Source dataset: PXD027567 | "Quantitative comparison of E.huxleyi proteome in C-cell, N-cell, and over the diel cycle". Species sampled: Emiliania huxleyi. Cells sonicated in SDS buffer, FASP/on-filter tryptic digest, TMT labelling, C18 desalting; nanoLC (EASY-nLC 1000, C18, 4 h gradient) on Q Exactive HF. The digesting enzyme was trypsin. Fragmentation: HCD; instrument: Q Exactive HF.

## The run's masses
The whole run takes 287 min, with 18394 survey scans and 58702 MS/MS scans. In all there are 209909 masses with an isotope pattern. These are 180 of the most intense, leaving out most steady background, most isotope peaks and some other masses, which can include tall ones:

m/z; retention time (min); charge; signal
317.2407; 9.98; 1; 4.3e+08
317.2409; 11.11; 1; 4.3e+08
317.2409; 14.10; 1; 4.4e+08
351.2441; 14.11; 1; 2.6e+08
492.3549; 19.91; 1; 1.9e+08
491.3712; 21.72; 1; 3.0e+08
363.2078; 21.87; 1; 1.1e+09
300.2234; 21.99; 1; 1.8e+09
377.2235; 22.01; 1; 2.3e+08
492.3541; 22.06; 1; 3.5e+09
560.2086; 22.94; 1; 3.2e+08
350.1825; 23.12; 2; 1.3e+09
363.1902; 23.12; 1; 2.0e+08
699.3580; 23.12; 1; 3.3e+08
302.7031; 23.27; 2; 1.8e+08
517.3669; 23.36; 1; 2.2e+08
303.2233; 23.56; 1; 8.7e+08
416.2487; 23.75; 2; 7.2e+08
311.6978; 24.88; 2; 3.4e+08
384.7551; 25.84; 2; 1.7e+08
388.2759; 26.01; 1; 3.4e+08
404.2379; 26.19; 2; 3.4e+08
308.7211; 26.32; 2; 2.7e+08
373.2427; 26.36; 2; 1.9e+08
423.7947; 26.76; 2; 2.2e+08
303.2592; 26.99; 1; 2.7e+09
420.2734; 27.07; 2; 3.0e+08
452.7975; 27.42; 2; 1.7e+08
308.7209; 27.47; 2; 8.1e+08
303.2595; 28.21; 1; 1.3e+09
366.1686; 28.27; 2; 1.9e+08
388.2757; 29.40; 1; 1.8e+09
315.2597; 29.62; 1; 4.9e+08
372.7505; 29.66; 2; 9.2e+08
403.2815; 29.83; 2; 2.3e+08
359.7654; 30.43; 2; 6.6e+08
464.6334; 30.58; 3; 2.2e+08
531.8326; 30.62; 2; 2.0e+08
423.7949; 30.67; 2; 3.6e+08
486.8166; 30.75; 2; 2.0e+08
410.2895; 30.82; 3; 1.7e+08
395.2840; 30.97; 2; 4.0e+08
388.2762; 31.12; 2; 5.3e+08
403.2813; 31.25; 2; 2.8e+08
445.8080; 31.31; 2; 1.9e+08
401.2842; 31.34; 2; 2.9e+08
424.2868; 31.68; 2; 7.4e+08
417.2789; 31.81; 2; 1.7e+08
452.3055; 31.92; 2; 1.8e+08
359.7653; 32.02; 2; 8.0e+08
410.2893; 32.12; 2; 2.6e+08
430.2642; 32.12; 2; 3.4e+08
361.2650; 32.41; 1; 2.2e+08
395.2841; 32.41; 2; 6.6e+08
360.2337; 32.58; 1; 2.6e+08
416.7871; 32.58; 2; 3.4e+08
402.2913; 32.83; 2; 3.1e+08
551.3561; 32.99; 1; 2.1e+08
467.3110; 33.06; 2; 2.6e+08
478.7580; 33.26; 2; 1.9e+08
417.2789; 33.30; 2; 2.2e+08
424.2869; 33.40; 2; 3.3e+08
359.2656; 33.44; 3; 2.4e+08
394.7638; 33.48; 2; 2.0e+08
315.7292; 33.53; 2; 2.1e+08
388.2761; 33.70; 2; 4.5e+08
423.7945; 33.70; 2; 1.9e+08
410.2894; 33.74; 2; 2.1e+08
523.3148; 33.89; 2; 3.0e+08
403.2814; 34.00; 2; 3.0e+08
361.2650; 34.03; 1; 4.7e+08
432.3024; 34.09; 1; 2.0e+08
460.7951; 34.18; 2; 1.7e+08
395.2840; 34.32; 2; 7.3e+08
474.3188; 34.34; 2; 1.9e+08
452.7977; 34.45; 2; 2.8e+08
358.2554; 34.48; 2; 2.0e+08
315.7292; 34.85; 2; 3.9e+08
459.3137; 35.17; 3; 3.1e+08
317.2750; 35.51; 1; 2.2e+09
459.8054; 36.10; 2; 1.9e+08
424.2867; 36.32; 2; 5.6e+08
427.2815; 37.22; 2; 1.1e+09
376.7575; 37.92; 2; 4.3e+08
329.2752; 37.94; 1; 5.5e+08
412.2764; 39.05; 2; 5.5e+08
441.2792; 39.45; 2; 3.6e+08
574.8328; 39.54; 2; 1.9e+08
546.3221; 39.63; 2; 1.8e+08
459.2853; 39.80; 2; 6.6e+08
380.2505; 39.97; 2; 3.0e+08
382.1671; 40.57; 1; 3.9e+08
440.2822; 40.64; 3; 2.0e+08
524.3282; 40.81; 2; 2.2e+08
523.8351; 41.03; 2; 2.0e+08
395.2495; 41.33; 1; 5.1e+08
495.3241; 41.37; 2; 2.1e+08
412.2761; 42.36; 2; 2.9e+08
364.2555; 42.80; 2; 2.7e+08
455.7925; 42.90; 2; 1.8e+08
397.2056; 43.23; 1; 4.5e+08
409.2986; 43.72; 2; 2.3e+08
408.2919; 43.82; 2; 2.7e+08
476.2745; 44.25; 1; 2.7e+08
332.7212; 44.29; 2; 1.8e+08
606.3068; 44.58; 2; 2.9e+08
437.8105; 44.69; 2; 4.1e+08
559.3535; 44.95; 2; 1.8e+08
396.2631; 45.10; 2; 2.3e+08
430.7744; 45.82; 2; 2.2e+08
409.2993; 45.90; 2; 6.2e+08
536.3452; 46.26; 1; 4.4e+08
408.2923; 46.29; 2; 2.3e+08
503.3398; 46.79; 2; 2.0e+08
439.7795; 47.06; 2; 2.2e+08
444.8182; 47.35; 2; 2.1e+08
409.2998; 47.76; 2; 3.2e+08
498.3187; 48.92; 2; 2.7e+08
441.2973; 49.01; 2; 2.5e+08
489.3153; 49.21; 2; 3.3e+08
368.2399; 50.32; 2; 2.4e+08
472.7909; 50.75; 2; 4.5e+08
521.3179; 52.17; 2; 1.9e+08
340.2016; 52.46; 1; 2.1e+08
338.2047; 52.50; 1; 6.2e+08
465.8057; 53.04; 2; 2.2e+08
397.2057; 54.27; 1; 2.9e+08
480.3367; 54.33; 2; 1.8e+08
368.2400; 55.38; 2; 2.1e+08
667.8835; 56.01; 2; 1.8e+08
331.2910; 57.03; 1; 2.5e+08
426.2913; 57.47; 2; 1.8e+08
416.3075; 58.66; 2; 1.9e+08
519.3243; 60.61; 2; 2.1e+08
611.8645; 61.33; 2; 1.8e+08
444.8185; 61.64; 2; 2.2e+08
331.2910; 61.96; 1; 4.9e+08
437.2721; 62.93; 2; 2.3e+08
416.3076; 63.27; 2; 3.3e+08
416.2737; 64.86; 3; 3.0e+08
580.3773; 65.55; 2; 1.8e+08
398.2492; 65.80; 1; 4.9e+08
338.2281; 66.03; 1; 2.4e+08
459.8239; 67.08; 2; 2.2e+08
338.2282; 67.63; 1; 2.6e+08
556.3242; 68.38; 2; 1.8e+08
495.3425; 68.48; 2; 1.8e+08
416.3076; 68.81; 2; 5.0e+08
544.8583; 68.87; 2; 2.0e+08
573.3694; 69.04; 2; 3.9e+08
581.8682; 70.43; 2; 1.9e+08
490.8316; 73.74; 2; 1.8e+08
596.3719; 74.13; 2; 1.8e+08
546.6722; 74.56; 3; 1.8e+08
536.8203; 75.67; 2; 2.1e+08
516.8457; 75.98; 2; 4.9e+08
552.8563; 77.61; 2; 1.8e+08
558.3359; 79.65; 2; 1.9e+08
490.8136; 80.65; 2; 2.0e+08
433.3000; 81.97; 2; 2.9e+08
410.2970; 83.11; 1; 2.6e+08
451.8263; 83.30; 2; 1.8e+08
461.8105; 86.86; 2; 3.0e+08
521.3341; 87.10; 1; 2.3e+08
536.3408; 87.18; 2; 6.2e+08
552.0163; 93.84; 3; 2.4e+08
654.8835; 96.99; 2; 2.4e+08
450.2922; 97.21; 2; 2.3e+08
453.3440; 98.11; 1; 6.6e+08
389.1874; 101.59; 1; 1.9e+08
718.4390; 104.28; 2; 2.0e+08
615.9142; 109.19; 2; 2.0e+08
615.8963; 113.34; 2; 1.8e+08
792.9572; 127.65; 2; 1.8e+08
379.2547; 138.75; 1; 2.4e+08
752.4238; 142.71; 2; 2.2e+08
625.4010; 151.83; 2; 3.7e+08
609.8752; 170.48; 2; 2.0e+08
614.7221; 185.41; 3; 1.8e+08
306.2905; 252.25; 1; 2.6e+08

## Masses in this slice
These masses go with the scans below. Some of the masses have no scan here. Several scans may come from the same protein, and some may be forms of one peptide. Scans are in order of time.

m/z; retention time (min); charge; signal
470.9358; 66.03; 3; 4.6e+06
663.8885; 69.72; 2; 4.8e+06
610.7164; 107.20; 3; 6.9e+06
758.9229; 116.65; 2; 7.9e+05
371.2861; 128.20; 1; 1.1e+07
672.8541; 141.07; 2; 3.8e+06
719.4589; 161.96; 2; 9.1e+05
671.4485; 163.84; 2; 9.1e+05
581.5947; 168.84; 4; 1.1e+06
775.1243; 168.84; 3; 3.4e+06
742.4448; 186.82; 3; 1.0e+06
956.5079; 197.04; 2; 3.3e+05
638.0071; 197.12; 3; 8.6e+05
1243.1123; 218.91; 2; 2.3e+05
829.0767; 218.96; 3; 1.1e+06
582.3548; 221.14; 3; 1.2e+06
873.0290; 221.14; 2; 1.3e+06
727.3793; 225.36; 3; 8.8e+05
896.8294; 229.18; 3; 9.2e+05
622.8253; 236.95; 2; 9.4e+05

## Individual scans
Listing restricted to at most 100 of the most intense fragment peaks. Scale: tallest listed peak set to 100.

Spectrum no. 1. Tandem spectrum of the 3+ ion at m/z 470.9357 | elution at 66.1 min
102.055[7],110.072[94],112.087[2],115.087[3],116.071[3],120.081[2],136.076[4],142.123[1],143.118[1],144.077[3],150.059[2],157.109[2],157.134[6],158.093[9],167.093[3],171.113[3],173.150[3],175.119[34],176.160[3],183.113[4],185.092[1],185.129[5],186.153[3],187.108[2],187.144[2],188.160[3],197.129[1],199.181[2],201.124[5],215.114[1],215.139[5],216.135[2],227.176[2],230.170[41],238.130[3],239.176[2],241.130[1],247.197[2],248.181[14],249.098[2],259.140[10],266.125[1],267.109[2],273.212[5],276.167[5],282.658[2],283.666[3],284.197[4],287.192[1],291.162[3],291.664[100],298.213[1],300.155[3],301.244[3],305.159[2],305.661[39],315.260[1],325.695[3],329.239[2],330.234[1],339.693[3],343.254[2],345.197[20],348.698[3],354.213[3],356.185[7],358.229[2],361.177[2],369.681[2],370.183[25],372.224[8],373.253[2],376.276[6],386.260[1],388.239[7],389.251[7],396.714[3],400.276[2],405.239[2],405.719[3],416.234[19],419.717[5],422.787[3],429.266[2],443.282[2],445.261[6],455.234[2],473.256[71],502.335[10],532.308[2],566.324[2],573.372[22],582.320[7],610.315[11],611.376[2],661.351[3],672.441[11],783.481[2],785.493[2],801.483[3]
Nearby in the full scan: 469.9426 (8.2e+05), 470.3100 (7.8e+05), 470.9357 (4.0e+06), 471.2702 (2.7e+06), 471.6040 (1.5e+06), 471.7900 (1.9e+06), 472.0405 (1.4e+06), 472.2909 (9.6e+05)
Fragment matches:
mz,ion
175.119,y1 +R
276.167,y2 +T
389.251,y3 +L
502.335,y4 +I
573.372,y5 +A
287.192,y5++
672.441,y6 +V
801.483,y7 +E
345.197,b1 +[+229.1629]-D
416.234,b2 +A
473.256,b3 +G
610.315,b4 +H
305.661,b4++
370.183,b5++ +E
419.717,b6++ +V
455.234,b7++ +A
157.109,y1-H2O
158.093,y1-NH3
259.140,y2-NH3
372.224,y3-NH3
361.177,b5-H2O++
388.239,a2
445.261,a3
582.320,a4
143.118,internal VA-CO
157.134,internal AI-CO
171.113,internal VA
185.129,internal AI
187.144,internal LT-CO
197.129,internal LT-H2O
199.181,internal IL-CO
215.139,internal LT
227.176,internal IL
249.098,internal HE-H2O
266.125,internal AGH
267.109,internal HE
284.197,internal VAI
298.213,internal AIL
300.155,internal EVA
102.055,immonium E
110.072,immonium H
112.087,immonium R-NH3
230.170,whole tag
Suggested sequence: [+229.1629]-DAGHEVAILTR (confidence 99%)
Protein: Opine dehydrogenase domain-containing protein (EHUX00137_LOCUS27443, A0A7S3WN99)

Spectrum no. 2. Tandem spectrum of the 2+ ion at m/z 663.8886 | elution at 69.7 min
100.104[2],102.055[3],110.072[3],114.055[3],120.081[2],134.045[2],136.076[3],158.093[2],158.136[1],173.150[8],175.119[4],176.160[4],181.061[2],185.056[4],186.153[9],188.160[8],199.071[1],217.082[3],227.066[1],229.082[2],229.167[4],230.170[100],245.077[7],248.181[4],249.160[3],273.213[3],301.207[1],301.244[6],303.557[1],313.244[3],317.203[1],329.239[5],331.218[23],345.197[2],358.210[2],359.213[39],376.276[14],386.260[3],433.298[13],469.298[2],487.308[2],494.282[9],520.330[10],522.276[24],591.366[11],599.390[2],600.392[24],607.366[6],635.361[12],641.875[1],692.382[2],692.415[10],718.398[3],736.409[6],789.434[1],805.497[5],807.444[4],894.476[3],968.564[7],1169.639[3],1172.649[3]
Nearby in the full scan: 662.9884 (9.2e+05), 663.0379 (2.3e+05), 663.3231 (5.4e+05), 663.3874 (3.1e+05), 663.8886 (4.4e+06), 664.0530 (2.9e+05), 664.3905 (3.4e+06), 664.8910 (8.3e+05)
Fragment matches:
mz,ion
376.276,y1 +K[+229.1629]
433.298,y2 +G
520.330,y3 +S
591.366,y4 +A
692.415,y5 +T
805.497,y6 +L
968.564,y7 +Y
359.213,b1 +[+229.1629]-E
522.276,b2 +Y
635.361,b3 +L
736.409,b4 +T
807.444,b5 +A
894.476,b6 +S
718.398,b4-H2O
789.434,b5-H2O
331.218,a1
494.282,a2
607.366,a3
102.055,immonium E
136.076,immonium Y
230.170,whole tag
Suggested sequence: [+229.1629]-EYLTASGK[+229.1629] (confidence 99%)
Protein: Opine dehydrogenase domain-containing protein (EHUX00137_LOCUS27443, A0A7S3WN99)

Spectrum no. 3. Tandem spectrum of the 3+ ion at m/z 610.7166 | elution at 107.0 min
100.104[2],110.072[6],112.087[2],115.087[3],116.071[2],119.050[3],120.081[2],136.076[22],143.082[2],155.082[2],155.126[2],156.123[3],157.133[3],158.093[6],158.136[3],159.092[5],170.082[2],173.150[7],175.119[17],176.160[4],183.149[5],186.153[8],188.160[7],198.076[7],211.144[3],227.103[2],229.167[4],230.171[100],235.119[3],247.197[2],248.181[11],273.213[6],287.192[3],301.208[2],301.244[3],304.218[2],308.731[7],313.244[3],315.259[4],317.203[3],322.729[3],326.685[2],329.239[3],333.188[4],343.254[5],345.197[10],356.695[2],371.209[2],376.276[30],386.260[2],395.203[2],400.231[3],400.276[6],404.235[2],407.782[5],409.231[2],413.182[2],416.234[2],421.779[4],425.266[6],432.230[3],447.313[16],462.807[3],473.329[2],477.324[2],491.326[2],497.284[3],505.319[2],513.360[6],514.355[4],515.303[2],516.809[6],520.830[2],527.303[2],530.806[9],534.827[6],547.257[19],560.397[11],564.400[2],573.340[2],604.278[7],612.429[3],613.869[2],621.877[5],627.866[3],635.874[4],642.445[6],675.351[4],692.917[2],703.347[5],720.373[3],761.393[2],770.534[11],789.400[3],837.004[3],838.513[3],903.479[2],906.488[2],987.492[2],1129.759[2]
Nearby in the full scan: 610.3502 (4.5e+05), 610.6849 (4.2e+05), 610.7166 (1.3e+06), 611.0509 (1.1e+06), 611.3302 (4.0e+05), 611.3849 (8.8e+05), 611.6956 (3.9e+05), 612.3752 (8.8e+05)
Fragment matches:
mz,ion
376.276,y1 +K[+229.1629]
447.313,y2 +A
560.397,y3 +L
770.534,y5 +PI
564.400,y6++ +K[+229.1629]
642.445,y8++ +GV
345.197,b1 +[+229.1629]-D
432.230,b2 +S
547.257,b3 +D
604.278,b4 +G
703.347,b5 +V
530.806,b6++ +K[+229.1629]
635.874,b8++ +PI
317.203,a1
404.235,a2
675.351,a5
514.355,internal GVK[+229.1629]
230.171,whole tag
Suggested sequence: [+229.1629]-DSDGVK[+229.1629]PILAK[+229.1629] (confidence 99%)
Protein: Opine dehydrogenase domain-containing protein (EHUX00137_LOCUS27443, A0A7S3WN99)

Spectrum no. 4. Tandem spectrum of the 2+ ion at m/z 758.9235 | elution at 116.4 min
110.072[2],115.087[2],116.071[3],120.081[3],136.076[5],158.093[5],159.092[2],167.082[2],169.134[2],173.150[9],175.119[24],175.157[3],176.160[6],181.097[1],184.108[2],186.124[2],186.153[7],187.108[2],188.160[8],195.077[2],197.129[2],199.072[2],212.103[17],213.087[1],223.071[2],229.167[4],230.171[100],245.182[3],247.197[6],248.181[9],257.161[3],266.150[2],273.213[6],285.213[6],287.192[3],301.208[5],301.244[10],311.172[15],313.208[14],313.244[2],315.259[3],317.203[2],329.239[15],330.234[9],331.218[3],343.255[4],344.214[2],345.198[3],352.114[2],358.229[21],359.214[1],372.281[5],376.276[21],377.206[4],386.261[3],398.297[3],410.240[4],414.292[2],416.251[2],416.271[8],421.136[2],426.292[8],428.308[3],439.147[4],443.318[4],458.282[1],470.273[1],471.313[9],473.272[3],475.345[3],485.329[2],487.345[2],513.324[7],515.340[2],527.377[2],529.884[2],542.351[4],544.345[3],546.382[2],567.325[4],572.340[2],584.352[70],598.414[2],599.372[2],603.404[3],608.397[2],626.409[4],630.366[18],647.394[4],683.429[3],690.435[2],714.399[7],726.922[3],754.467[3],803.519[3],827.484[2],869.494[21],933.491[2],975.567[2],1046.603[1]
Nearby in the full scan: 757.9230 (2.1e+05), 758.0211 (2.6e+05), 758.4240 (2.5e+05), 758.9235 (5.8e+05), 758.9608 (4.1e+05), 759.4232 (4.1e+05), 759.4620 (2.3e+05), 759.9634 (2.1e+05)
Fragment matches: none made
Suggested sequence: unknown
Part of the spectrum fits: [+229.1629]-QLAGDISGAVK[+229.1629], charge 2, m/z 758.96; its peaks: y1 376.276, b2 471.313, y2 475.345, b3 542.351, y3 546.382, b4 599.372, y4 603.404, y5 690.435, b5 714.399, y6 803.519, b6 827.484, y8 975.567, y9 1046.603

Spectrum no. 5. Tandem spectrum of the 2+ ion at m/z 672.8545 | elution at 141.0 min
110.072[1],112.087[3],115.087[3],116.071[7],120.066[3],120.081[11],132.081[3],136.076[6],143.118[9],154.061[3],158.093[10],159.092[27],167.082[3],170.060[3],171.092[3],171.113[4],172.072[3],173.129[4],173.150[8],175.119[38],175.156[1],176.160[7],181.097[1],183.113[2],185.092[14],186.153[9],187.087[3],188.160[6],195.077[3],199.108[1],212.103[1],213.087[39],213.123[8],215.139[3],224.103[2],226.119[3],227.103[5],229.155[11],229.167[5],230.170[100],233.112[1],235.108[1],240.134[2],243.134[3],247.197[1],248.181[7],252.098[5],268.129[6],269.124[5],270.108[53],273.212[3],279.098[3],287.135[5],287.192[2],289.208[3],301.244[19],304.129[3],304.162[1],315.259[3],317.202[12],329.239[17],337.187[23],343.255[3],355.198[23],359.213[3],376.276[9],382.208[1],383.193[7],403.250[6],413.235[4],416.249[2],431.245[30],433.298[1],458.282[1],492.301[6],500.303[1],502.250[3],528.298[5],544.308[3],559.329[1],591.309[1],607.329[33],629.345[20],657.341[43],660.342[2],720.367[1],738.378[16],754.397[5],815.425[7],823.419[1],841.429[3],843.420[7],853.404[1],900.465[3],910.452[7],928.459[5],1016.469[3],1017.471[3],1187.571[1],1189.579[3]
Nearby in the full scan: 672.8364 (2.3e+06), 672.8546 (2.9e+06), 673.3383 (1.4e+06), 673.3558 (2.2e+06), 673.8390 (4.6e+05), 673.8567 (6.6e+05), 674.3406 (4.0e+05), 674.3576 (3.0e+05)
Fragment matches:
mz,ion
175.119,y1 +R
304.162,y2 +E
591.309,y5 +SSL
738.378,y6 +F
853.404,y7 +D
1016.469,y8 +Y
329.239,b1 +[+229.1629]-V
492.301,b2 +Y
607.329,b3 +D
754.397,b4 +F
841.429,b5 +S
928.459,b6 +S
158.093,y1-NH3
287.135,y2-NH3
720.367,y6-H2O
823.419,b5-H2O
910.452,b6-H2O
301.244,a1
900.465,a6
112.087,immonium R-NH3
120.081,immonium F
136.076,immonium Y
230.170,whole tag
1017.471,y8 13C
Suggested sequence: [+229.1629]-VYDFSSLER (confidence 99%)
Protein: Uncharacterized protein (EMIHUDRAFT_203737, R1F7H8)

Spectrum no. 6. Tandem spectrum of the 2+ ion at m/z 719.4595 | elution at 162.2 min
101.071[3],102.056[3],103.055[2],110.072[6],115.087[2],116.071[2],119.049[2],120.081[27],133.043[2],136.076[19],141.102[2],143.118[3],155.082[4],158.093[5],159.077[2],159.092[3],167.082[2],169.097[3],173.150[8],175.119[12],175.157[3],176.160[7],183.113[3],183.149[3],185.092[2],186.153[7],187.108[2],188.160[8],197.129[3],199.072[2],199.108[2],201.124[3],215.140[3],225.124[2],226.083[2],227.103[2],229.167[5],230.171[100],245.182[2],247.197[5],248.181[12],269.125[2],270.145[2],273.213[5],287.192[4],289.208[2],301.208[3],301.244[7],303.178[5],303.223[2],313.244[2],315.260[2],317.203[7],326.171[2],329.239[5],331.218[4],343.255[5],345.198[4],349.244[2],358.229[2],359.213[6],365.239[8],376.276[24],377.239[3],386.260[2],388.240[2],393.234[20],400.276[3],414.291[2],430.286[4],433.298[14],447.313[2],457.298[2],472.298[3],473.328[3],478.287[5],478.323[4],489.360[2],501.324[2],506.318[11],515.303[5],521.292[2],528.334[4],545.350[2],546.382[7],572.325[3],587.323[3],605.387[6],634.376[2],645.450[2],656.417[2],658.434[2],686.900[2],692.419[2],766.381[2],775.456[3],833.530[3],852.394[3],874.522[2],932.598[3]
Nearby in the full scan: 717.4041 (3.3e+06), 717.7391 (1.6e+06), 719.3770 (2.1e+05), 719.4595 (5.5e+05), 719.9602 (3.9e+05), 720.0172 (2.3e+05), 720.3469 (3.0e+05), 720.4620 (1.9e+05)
Fragment matches:
mz,ion
376.276,y1 +K[+229.1629]
433.298,y2 +G
546.382,y3 +I
645.450,y4 +V
833.530,y6 +ST
932.598,y7 +V
393.234,b1 +[+229.1629]-Y
506.318,b2 +I
605.387,b3 +V
692.419,b4 +S
775.456,b5-H2O
874.522,b6-H2O
365.239,a1
478.323,a2
136.076,immonium Y
230.171,whole tag
Suggested sequence: [+229.1629]-YIVSTVIGK[+229.1629] (confidence 99%)
Protein: dual-specificity kinase (EMIHUDRAFT_466294, R1B3H8)

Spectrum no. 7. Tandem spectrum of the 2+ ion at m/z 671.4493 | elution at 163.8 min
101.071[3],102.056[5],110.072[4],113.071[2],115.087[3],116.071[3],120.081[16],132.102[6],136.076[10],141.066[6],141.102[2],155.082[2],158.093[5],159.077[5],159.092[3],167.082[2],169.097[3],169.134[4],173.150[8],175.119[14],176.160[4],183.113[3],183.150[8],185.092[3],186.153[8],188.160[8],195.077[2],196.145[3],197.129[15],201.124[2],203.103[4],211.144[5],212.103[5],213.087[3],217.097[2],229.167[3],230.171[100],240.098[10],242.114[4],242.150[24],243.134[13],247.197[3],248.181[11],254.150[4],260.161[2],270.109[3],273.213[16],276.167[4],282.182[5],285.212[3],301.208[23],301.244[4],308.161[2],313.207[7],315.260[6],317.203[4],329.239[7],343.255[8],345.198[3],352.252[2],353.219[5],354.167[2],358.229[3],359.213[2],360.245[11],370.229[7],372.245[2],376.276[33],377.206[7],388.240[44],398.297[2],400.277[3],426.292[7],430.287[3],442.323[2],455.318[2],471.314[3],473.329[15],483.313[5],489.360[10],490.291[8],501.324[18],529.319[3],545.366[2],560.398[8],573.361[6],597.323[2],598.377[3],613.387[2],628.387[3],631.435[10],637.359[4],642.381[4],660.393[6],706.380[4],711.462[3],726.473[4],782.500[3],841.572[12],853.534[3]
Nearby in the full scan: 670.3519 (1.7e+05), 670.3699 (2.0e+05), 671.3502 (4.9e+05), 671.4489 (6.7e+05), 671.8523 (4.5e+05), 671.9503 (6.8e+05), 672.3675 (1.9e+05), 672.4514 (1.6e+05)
Fragment matches:
mz,ion
376.276,y1 +K[+229.1629]
489.360,y2 +L
560.398,y3 +A
631.435,y4 +A
841.572,y6 +PI
301.208,b1 +[+229.1629]-A
388.240,b2 +S
501.324,b3 +L
598.377,b4 +P
711.462,b5 +I
782.500,b6 +A
853.534,b7 +A
370.229,b2-H2O
483.313,b3-H2O
273.213,a1
360.245,a2
473.329,a3
282.182,internal PIA
353.219,internal PIAA
230.171,whole tag
Suggested sequence: [+229.1629]-ASLPIAALK[+229.1629] (confidence 99%)
Protein: ATP-dependent RNA helicase (EMIHUDRAFT_468520, R1ESN4)

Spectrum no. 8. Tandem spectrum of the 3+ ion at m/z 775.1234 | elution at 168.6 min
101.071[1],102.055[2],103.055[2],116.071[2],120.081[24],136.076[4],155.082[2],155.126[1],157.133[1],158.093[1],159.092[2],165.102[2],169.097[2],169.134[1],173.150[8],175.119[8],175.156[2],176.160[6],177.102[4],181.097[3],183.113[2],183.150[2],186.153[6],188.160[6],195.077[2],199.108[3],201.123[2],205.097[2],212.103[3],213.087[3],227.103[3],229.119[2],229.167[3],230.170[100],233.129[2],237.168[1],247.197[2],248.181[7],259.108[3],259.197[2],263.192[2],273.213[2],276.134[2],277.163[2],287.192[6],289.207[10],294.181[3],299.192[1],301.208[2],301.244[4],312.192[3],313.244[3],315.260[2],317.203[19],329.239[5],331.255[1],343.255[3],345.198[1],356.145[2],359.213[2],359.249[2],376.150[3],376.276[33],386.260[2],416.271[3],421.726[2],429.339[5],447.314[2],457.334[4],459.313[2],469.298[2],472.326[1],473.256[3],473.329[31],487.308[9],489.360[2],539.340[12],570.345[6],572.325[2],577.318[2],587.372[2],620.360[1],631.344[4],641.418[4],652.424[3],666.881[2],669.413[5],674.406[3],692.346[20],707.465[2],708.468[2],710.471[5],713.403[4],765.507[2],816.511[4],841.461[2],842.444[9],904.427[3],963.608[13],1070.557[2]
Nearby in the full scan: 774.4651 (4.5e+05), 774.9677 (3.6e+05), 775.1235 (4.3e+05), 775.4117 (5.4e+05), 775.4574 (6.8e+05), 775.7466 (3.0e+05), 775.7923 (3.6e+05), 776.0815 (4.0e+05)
Fragment matches:
mz,ion
376.276,y1 +K[+229.1629]
539.340,y2 +Y
652.424,y3 +I
765.507,y4 +L
963.608,y6 +PT
710.471,y8++ +K[+229.1629]V
816.511,y10++ +PD
317.203,b1 +[+229.1629]-S
577.318,b3 +PY
692.346,b4 +D
904.427,b6 +PD
631.344,b7++ +K[+229.1629]
359.249,y1-NH3
289.207,a1
386.260,a2
294.181,internal PTL-H2O
312.192,internal PTL
376.150,internal PYD
570.345,internal PDK[+229.1629]
669.413,internal PDK[+229.1629]V
136.076,immonium Y
230.170,whole tag
Suggested sequence: [+229.1629]-SPYDPDK[+229.1629]VPTLIYK[+229.1629] (confidence 99%)
Protein: Opine dehydrogenase domain-containing protein (EHUX00137_LOCUS27443, A0A7S3WN99)

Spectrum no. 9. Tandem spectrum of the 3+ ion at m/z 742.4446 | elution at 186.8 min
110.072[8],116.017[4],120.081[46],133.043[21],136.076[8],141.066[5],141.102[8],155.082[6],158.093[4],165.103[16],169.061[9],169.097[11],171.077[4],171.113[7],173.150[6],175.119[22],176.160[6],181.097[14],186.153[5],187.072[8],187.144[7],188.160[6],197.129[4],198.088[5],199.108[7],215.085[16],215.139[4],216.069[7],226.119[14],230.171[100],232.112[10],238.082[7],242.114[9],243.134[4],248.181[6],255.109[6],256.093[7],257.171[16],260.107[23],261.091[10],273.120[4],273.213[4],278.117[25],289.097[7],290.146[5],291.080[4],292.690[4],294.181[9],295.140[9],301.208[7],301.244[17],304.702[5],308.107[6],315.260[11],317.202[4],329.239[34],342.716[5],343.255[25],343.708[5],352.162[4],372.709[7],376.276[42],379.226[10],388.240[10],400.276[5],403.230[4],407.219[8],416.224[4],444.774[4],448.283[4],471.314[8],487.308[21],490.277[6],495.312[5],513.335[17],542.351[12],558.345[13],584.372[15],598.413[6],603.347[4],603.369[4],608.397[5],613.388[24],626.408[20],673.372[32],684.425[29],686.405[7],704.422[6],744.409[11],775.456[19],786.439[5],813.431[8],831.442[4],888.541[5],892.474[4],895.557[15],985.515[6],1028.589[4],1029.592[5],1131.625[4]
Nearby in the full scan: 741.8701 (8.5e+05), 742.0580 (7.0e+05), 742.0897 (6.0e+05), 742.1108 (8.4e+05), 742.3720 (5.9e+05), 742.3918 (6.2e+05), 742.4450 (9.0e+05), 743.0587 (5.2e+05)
Fragment matches:
mz,ion
376.276,y1 +K[+229.1629]
513.335,y2 +H
257.171,y2++
584.372,y3 +A
292.690,y3++
895.557,y6 +PTL
448.283,y6++
343.255,b1 +[+229.1629]-I
603.369,b3 +PY
704.422,b4 +T
775.456,b5 +A
888.541,b6 +I
1131.625,b9 +EGG
686.405,b4-H2O
315.260,a1
110.072,immonium H
136.076,immonium Y
230.171,whole tag
Suggested sequence: [+229.1629]-IPYTAIEGGVVPTLAHK[+229.1629] as its M+1 isotope (confidence 99%)
Protein: Opine dehydrogenase domain-containing protein (EHUX00137_LOCUS27443, A0A7S3WN99)

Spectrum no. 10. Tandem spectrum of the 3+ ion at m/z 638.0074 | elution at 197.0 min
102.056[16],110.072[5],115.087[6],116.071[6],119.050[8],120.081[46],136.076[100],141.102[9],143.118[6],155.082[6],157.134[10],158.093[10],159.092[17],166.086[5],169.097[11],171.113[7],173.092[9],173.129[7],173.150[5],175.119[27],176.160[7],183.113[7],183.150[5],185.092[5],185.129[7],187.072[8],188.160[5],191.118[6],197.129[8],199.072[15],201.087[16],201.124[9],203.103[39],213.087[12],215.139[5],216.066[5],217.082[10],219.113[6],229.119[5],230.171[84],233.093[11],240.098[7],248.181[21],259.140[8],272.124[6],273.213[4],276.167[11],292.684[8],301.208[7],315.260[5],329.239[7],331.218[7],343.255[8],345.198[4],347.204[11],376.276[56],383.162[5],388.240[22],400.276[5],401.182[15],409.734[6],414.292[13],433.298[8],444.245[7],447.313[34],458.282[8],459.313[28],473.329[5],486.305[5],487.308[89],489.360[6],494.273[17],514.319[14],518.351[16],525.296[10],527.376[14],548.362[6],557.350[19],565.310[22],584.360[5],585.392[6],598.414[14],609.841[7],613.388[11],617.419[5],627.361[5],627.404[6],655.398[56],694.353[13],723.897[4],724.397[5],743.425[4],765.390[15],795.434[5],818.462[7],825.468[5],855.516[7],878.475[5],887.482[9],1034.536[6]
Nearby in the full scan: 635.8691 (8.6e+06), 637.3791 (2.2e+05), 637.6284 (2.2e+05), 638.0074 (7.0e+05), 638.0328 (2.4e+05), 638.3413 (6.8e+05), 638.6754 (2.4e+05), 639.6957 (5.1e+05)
Fragment matches:
mz,ion
175.119,y1 +R
276.167,y2 +T
347.204,y3 +A
494.273,y4 +F
565.310,y5 +A
694.353,y6 +E
765.390,y7 +A
878.475,y8 +L
331.218,b1 +[+229.1629]-T
388.240,b2 +G
487.308,b3 +V
584.360,b4 +P
655.398,b5 +A
818.462,b6 +Y
1034.536,b8 +SE
158.093,y1-NH3
259.140,y2-NH3
887.482,b7-H2O
459.313,a3
627.404,a5
272.124,internal AEA
102.056,immonium E
120.081,immonium F
136.076,immonium Y
230.171,whole tag
Suggested sequence: [+229.1629]-TGVPAYSELAEAFATR (confidence 99%)
Protein: COP9 signalosome complex subunit 3 (EHUX00137_LOCUS8607, A0A7S3RVY0)

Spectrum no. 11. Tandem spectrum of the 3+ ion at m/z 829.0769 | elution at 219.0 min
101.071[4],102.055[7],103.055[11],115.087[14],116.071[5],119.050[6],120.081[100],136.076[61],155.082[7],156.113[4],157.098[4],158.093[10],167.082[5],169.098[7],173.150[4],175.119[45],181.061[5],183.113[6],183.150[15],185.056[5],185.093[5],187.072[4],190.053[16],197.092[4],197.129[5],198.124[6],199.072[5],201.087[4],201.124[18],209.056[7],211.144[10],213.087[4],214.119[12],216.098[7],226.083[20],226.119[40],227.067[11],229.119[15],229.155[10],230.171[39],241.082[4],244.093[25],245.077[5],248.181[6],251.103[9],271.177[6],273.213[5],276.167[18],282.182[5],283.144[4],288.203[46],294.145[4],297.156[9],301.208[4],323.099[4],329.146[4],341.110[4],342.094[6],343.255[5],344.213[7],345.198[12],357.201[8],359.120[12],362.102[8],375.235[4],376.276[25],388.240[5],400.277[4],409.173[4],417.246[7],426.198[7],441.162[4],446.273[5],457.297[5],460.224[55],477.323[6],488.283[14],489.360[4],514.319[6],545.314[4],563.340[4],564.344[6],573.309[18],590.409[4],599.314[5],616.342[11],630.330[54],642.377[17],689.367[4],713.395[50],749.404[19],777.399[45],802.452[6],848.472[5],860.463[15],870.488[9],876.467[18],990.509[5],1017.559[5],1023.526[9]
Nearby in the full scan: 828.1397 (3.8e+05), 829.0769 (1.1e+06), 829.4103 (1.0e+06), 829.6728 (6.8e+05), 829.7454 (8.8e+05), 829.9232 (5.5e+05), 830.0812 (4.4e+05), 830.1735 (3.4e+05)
Fragment matches:
mz,ion
175.119,y1 +R
288.203,y2 +L
417.246,y3 +E
488.283,y4 +A
616.342,y5 +Q
713.395,y6 +P
357.201,y6++
860.463,y7 +F
1023.526,y8 +Y
345.198,b1 +[+229.1629]-D
460.224,b2 +D
573.309,b3 +I
630.330,b4 +G
777.399,b5 +F
876.467,b6 +V
990.509,b7 +N
158.093,y1-NH3
271.177,y2-NH3
599.314,y5-NH3
545.314,a3
749.404,a5
848.472,a6
198.124,internal PQ-CO
201.087,internal AE
201.124,internal DI-CO
214.119,internal VN
216.098,internal NE-CO
226.083,internal NE-H2O
226.119,internal PQ
227.067,internal ED-H2O
229.119,internal DI
244.093,internal NE
245.077,internal ED
297.156,internal PQA
329.146,internal QAE
341.110,internal NED-H2O
359.120,internal NED
426.198,internal PQAE
101.071,immonium Q
102.055,immonium E
120.081,immonium F
136.076,immonium Y
230.171,whole tag
Suggested sequence: [+229.1629]-DDIGFVNEDLDYFPQAELR (confidence 99%)
Protein: Opine dehydrogenase domain-containing protein (EHUX00137_LOCUS27443, A0A7S3WN99)

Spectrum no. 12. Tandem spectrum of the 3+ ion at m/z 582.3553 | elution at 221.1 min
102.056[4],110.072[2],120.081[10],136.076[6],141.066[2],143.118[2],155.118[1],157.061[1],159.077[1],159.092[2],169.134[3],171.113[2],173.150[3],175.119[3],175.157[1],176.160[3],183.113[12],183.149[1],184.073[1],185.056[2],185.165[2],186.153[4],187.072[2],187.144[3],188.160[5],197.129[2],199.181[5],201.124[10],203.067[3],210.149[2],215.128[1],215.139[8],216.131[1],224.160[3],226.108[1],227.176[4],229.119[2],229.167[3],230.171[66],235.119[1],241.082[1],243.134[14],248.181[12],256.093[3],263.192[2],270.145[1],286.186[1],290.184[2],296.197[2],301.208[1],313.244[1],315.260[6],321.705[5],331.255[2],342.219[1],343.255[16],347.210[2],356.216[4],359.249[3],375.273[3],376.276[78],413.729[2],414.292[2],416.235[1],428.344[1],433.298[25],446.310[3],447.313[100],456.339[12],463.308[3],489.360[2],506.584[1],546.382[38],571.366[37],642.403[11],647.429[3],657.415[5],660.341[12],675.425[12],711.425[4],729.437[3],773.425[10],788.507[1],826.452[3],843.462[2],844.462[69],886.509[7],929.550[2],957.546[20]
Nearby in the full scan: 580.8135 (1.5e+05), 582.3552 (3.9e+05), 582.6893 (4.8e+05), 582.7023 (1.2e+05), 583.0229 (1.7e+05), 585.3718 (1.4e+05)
Fragment matches:
mz,ion
376.276,y1 +K[+229.1629]
447.313,y2 +A
224.160,y2++
546.382,y3 +V
675.425,y4 +E
788.507,y5 +L
343.255,b1 +[+229.1629]-L
456.339,b2 +L
571.366,b3 +D
642.403,b4 +A
729.437,b5 +S
844.462,b6 +D
957.546,b7 +L
359.249,y1-NH3
657.415,y4-H2O
711.425,b5-H2O
826.452,b6-H2O
315.260,a1
428.344,a2
929.550,a7
141.066,internal AS-H2O
143.118,internal VA-CO
159.077,internal AS
171.113,internal VA
185.056,internal SD-H2O
187.072,internal DA
199.181,internal LL-CO
201.124,internal LD-CO
203.067,internal SD
215.139,internal LE-CO
227.176,internal LL
229.119,internal LD
243.134,internal LE
356.216,internal LLE
102.056,immonium E
230.171,whole tag
Suggested sequence: [+229.1629]-LLDASDLLEVAK[+229.1629] (confidence 99%)
Protein: COP9 signalosome complex subunit 3 (EHUX00137_LOCUS8607, A0A7S3RVY0)

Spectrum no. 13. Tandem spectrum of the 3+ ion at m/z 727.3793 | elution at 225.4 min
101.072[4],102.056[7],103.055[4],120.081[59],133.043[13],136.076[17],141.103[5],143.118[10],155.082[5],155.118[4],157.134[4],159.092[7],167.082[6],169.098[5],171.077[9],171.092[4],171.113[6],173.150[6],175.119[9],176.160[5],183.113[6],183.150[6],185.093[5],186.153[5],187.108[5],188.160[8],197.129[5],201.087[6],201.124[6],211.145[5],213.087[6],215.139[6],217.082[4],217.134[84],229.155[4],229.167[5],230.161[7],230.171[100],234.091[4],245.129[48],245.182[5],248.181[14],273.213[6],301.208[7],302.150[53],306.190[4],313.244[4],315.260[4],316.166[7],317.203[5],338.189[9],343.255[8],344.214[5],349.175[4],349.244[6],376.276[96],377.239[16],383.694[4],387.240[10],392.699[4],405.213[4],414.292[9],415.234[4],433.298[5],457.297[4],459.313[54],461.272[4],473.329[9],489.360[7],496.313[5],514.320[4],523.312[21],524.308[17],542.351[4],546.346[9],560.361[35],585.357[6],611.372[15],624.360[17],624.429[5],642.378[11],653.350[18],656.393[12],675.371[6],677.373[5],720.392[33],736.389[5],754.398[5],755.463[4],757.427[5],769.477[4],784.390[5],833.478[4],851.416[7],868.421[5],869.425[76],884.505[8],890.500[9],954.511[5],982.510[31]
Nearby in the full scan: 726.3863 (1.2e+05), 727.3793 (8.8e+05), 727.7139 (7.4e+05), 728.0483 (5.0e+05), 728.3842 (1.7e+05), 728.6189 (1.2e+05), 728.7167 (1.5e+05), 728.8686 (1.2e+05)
Fragment matches:
mz,ion
376.276,y1 +K[+229.1629]
523.312,y2 +M[+15.9949]
624.360,y3 +T
784.390,y4 +C[+57.0215]
392.699,y4++
377.239,b1 +[+229.1629]-F
524.308,b2 +F
653.350,b3 +E
754.398,b4 +T
869.425,b5 +D
982.510,b6 +L
459.313,y2-CH4SO
560.361,y3-CH4SO
720.392,y4-CH4SO
383.694,y4-H2O++
833.478,y5-CH4SO
890.500,y6-CH4SO
736.389,b4-H2O
851.416,b5-H2O
349.244,a1
496.313,a2
954.511,a6
302.150,internal PFG
415.234,internal LPFG
102.056,immonium E
120.081,immonium F
133.043,immonium C(cam)
230.171,whole tag
Suggested sequence: [+229.1629]-FFETDLPFGLC[+57.0215]TM[+15.9949]K[+229.1629] (confidence 99%)
Protein: Opine dehydrogenase domain-containing protein (EHUX00137_LOCUS27443, A0A7S3WN99)

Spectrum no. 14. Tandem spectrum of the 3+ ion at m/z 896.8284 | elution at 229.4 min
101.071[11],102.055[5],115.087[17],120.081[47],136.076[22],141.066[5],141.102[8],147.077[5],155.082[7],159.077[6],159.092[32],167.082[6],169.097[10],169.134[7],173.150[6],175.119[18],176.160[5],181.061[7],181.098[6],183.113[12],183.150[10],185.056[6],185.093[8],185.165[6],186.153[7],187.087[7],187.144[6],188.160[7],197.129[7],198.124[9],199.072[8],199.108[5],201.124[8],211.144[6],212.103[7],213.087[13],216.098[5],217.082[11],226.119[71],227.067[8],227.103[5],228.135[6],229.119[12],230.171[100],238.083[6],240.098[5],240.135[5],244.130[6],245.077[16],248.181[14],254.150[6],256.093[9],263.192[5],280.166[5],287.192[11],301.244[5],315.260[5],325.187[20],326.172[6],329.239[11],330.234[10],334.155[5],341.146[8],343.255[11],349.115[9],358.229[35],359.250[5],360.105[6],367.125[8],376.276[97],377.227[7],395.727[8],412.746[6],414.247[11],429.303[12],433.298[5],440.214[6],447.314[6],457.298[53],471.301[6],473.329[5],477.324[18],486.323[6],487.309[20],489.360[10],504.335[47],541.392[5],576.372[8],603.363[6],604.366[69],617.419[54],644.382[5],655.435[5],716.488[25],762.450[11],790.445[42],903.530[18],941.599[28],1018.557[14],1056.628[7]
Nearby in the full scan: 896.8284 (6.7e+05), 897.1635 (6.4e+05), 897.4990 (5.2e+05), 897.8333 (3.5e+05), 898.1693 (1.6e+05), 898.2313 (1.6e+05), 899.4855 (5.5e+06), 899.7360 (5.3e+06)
Fragment matches:
mz,ion
376.276,y1 +K[+229.1629]
504.335,y2 +Q
617.419,y3 +L
716.488,y4 +V
941.599,y6 +PQ
471.301,y6++
1056.628,y7 +D
287.192,b1 +[+229.1629]-G
358.229,b2 +A
457.298,b3 +V
604.366,b4 +F
790.445,b5 +W
903.530,b6 +L
1018.557,b7 +D
359.250,y1-NH3
486.323,y2-H2O
487.309,y2-NH3
330.234,a2
429.303,a3
576.372,a4
762.450,a5
141.066,internal GT-H2O
159.077,internal GT
185.093,internal DP-CO
198.124,internal PQ-CO
201.124,internal LD-CO
213.087,internal DP
217.082,internal DE-CO
226.119,internal PQ
227.067,internal DE-H2O
228.135,internal QV
229.119,internal LD
245.077,internal DE
325.187,internal PQV
334.155,internal FW
341.146,internal DPQ
360.105,internal DED
440.214,internal VDPQ
101.071,immonium Q
102.055,immonium E
120.081,immonium F
159.092,immonium W
230.171,whole tag
Suggested sequence: [+229.1629]-GAVFWLDEDGTLVDPQVLQK[+229.1629] (confidence 99%)
Protein: Uncharacterized protein (EMIHUDRAFT_442182, R1FE78)

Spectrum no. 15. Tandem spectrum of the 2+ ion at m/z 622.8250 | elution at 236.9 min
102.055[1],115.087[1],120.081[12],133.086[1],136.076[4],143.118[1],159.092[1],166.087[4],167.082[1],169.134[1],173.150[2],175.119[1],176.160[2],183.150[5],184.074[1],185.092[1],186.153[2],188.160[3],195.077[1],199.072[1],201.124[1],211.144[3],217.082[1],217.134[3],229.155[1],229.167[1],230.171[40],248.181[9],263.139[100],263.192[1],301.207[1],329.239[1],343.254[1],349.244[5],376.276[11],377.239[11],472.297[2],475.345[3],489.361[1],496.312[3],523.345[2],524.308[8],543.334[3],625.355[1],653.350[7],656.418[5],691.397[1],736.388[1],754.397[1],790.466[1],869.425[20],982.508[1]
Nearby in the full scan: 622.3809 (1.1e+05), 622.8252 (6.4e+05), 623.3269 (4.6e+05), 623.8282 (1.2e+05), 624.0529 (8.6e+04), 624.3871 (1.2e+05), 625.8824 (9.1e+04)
Relative to scan 13, the neutral mass is about 935.48 Da lighter. Recurring here: scan 13's b1, b2, b3, b4, b5 and b6.
Fragment matches:
mz,ion
166.087,y1 +F
263.139,y2 +P
377.239,b1 +[+229.1629]-F
524.308,b2 +F
653.350,b3 +E
754.397,b4 +T
869.425,b5 +D
982.508,b6 +L
736.388,b4-H2O
349.244,a1
496.312,a2
625.355,a3
183.150,internal LP-CO
199.072,internal TD-H2O
211.144,internal LP
217.082,internal TD
102.055,immonium E
120.081,immonium F
230.171,whole tag
Suggested sequence: [+229.1629]-FFETDLPF (confidence 99%)
Protein: Opine dehydrogenase domain-containing protein (EHUX00137_LOCUS27443, A0A7S3WN99)

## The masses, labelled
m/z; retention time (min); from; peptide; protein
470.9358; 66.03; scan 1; [+229.1629]-DAGHEVAILTR; Opine dehydrogenase domain-containing protein (A0A7S3WN99)
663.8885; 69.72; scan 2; [+229.1629]-EYLTASGK[+229.1629]; Opine dehydrogenase domain-containing protein (A0A7S3WN99)
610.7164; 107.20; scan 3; [+229.1629]-DSDGVK[+229.1629]PILAK[+229.1629]; Opine dehydrogenase domain-containing protein (A0A7S3WN99)
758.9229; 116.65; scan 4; no label; -
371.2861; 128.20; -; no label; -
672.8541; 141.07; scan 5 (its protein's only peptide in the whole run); [+229.1629]-VYDFSSLER; Uncharacterized protein (R1F7H8) (rests on one peptide)
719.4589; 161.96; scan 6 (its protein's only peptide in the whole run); [+229.1629]-YIVSTVIGK[+229.1629]; dual-specificity kinase (R1B3H8) (rests on one peptide)
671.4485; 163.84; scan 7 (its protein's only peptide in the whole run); [+229.1629]-ASLPIAALK[+229.1629]; ATP-dependent RNA helicase (R1ESN4) (rests on one peptide)
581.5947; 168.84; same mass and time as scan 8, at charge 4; [+229.1629]-SPYDPDK[+229.1629]VPTLIYK[+229.1629]; Opine dehydrogenase domain-containing protein (A0A7S3WN99)
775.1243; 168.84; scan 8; [+229.1629]-SPYDPDK[+229.1629]VPTLIYK[+229.1629]; Opine dehydrogenase domain-containing protein (A0A7S3WN99)
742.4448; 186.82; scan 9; [+229.1629]-IPYTAIEGGVVPTLAHK[+229.1629] as its M+1 isotope; Opine dehydrogenase domain-containing protein (A0A7S3WN99)
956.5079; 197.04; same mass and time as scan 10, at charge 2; [+229.1629]-TGVPAYSELAEAFATR; COP9 signalosome complex subunit 3 (A0A7S3RVY0)
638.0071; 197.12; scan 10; [+229.1629]-TGVPAYSELAEAFATR; COP9 signalosome complex subunit 3 (A0A7S3RVY0)
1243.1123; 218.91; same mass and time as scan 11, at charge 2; [+229.1629]-DDIGFVNEDLDYFPQAELR; Opine dehydrogenase domain-containing protein (A0A7S3WN99)
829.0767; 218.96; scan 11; [+229.1629]-DDIGFVNEDLDYFPQAELR; Opine dehydrogenase domain-containing protein (A0A7S3WN99)
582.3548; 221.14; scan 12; [+229.1629]-LLDASDLLEVAK[+229.1629]; COP9 signalosome complex subunit 3 (A0A7S3RVY0)
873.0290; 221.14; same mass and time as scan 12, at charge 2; [+229.1629]-LLDASDLLEVAK[+229.1629]; COP9 signalosome complex subunit 3 (A0A7S3RVY0)
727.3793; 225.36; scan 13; [+229.1629]-FFETDLPFGLC[+57.0215]TM[+15.9949]K[+229.1629]; Opine dehydrogenase domain-containing protein (A0A7S3WN99)
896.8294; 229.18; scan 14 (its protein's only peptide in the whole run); [+229.1629]-GAVFWLDEDGTLVDPQVLQK[+229.1629]; Uncharacterized protein (R1FE78) (rests on one peptide)
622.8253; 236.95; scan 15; [+229.1629]-FFETDLPF; Opine dehydrogenase domain-containing protein (A0A7S3WN99)

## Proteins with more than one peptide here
- Scans 1, 2, 3, 8, 9, 11, 13 and 15: 8 peptides of Opine dehydrogenase domain-containing protein (EHUX00137_LOCUS27443, A0A7S3WN99). These scans cover residues 38-48, 56-74, 184-194, 234-247, 321-351 and 378-385 of its 425 residues.
- Scans 10 and 12: 2 peptides of COP9 signalosome complex subunit 3 (EHUX00137_LOCUS8607, A0A7S3RVY0). These scans cover residues 187-198 and 282-297 of its 452 residues.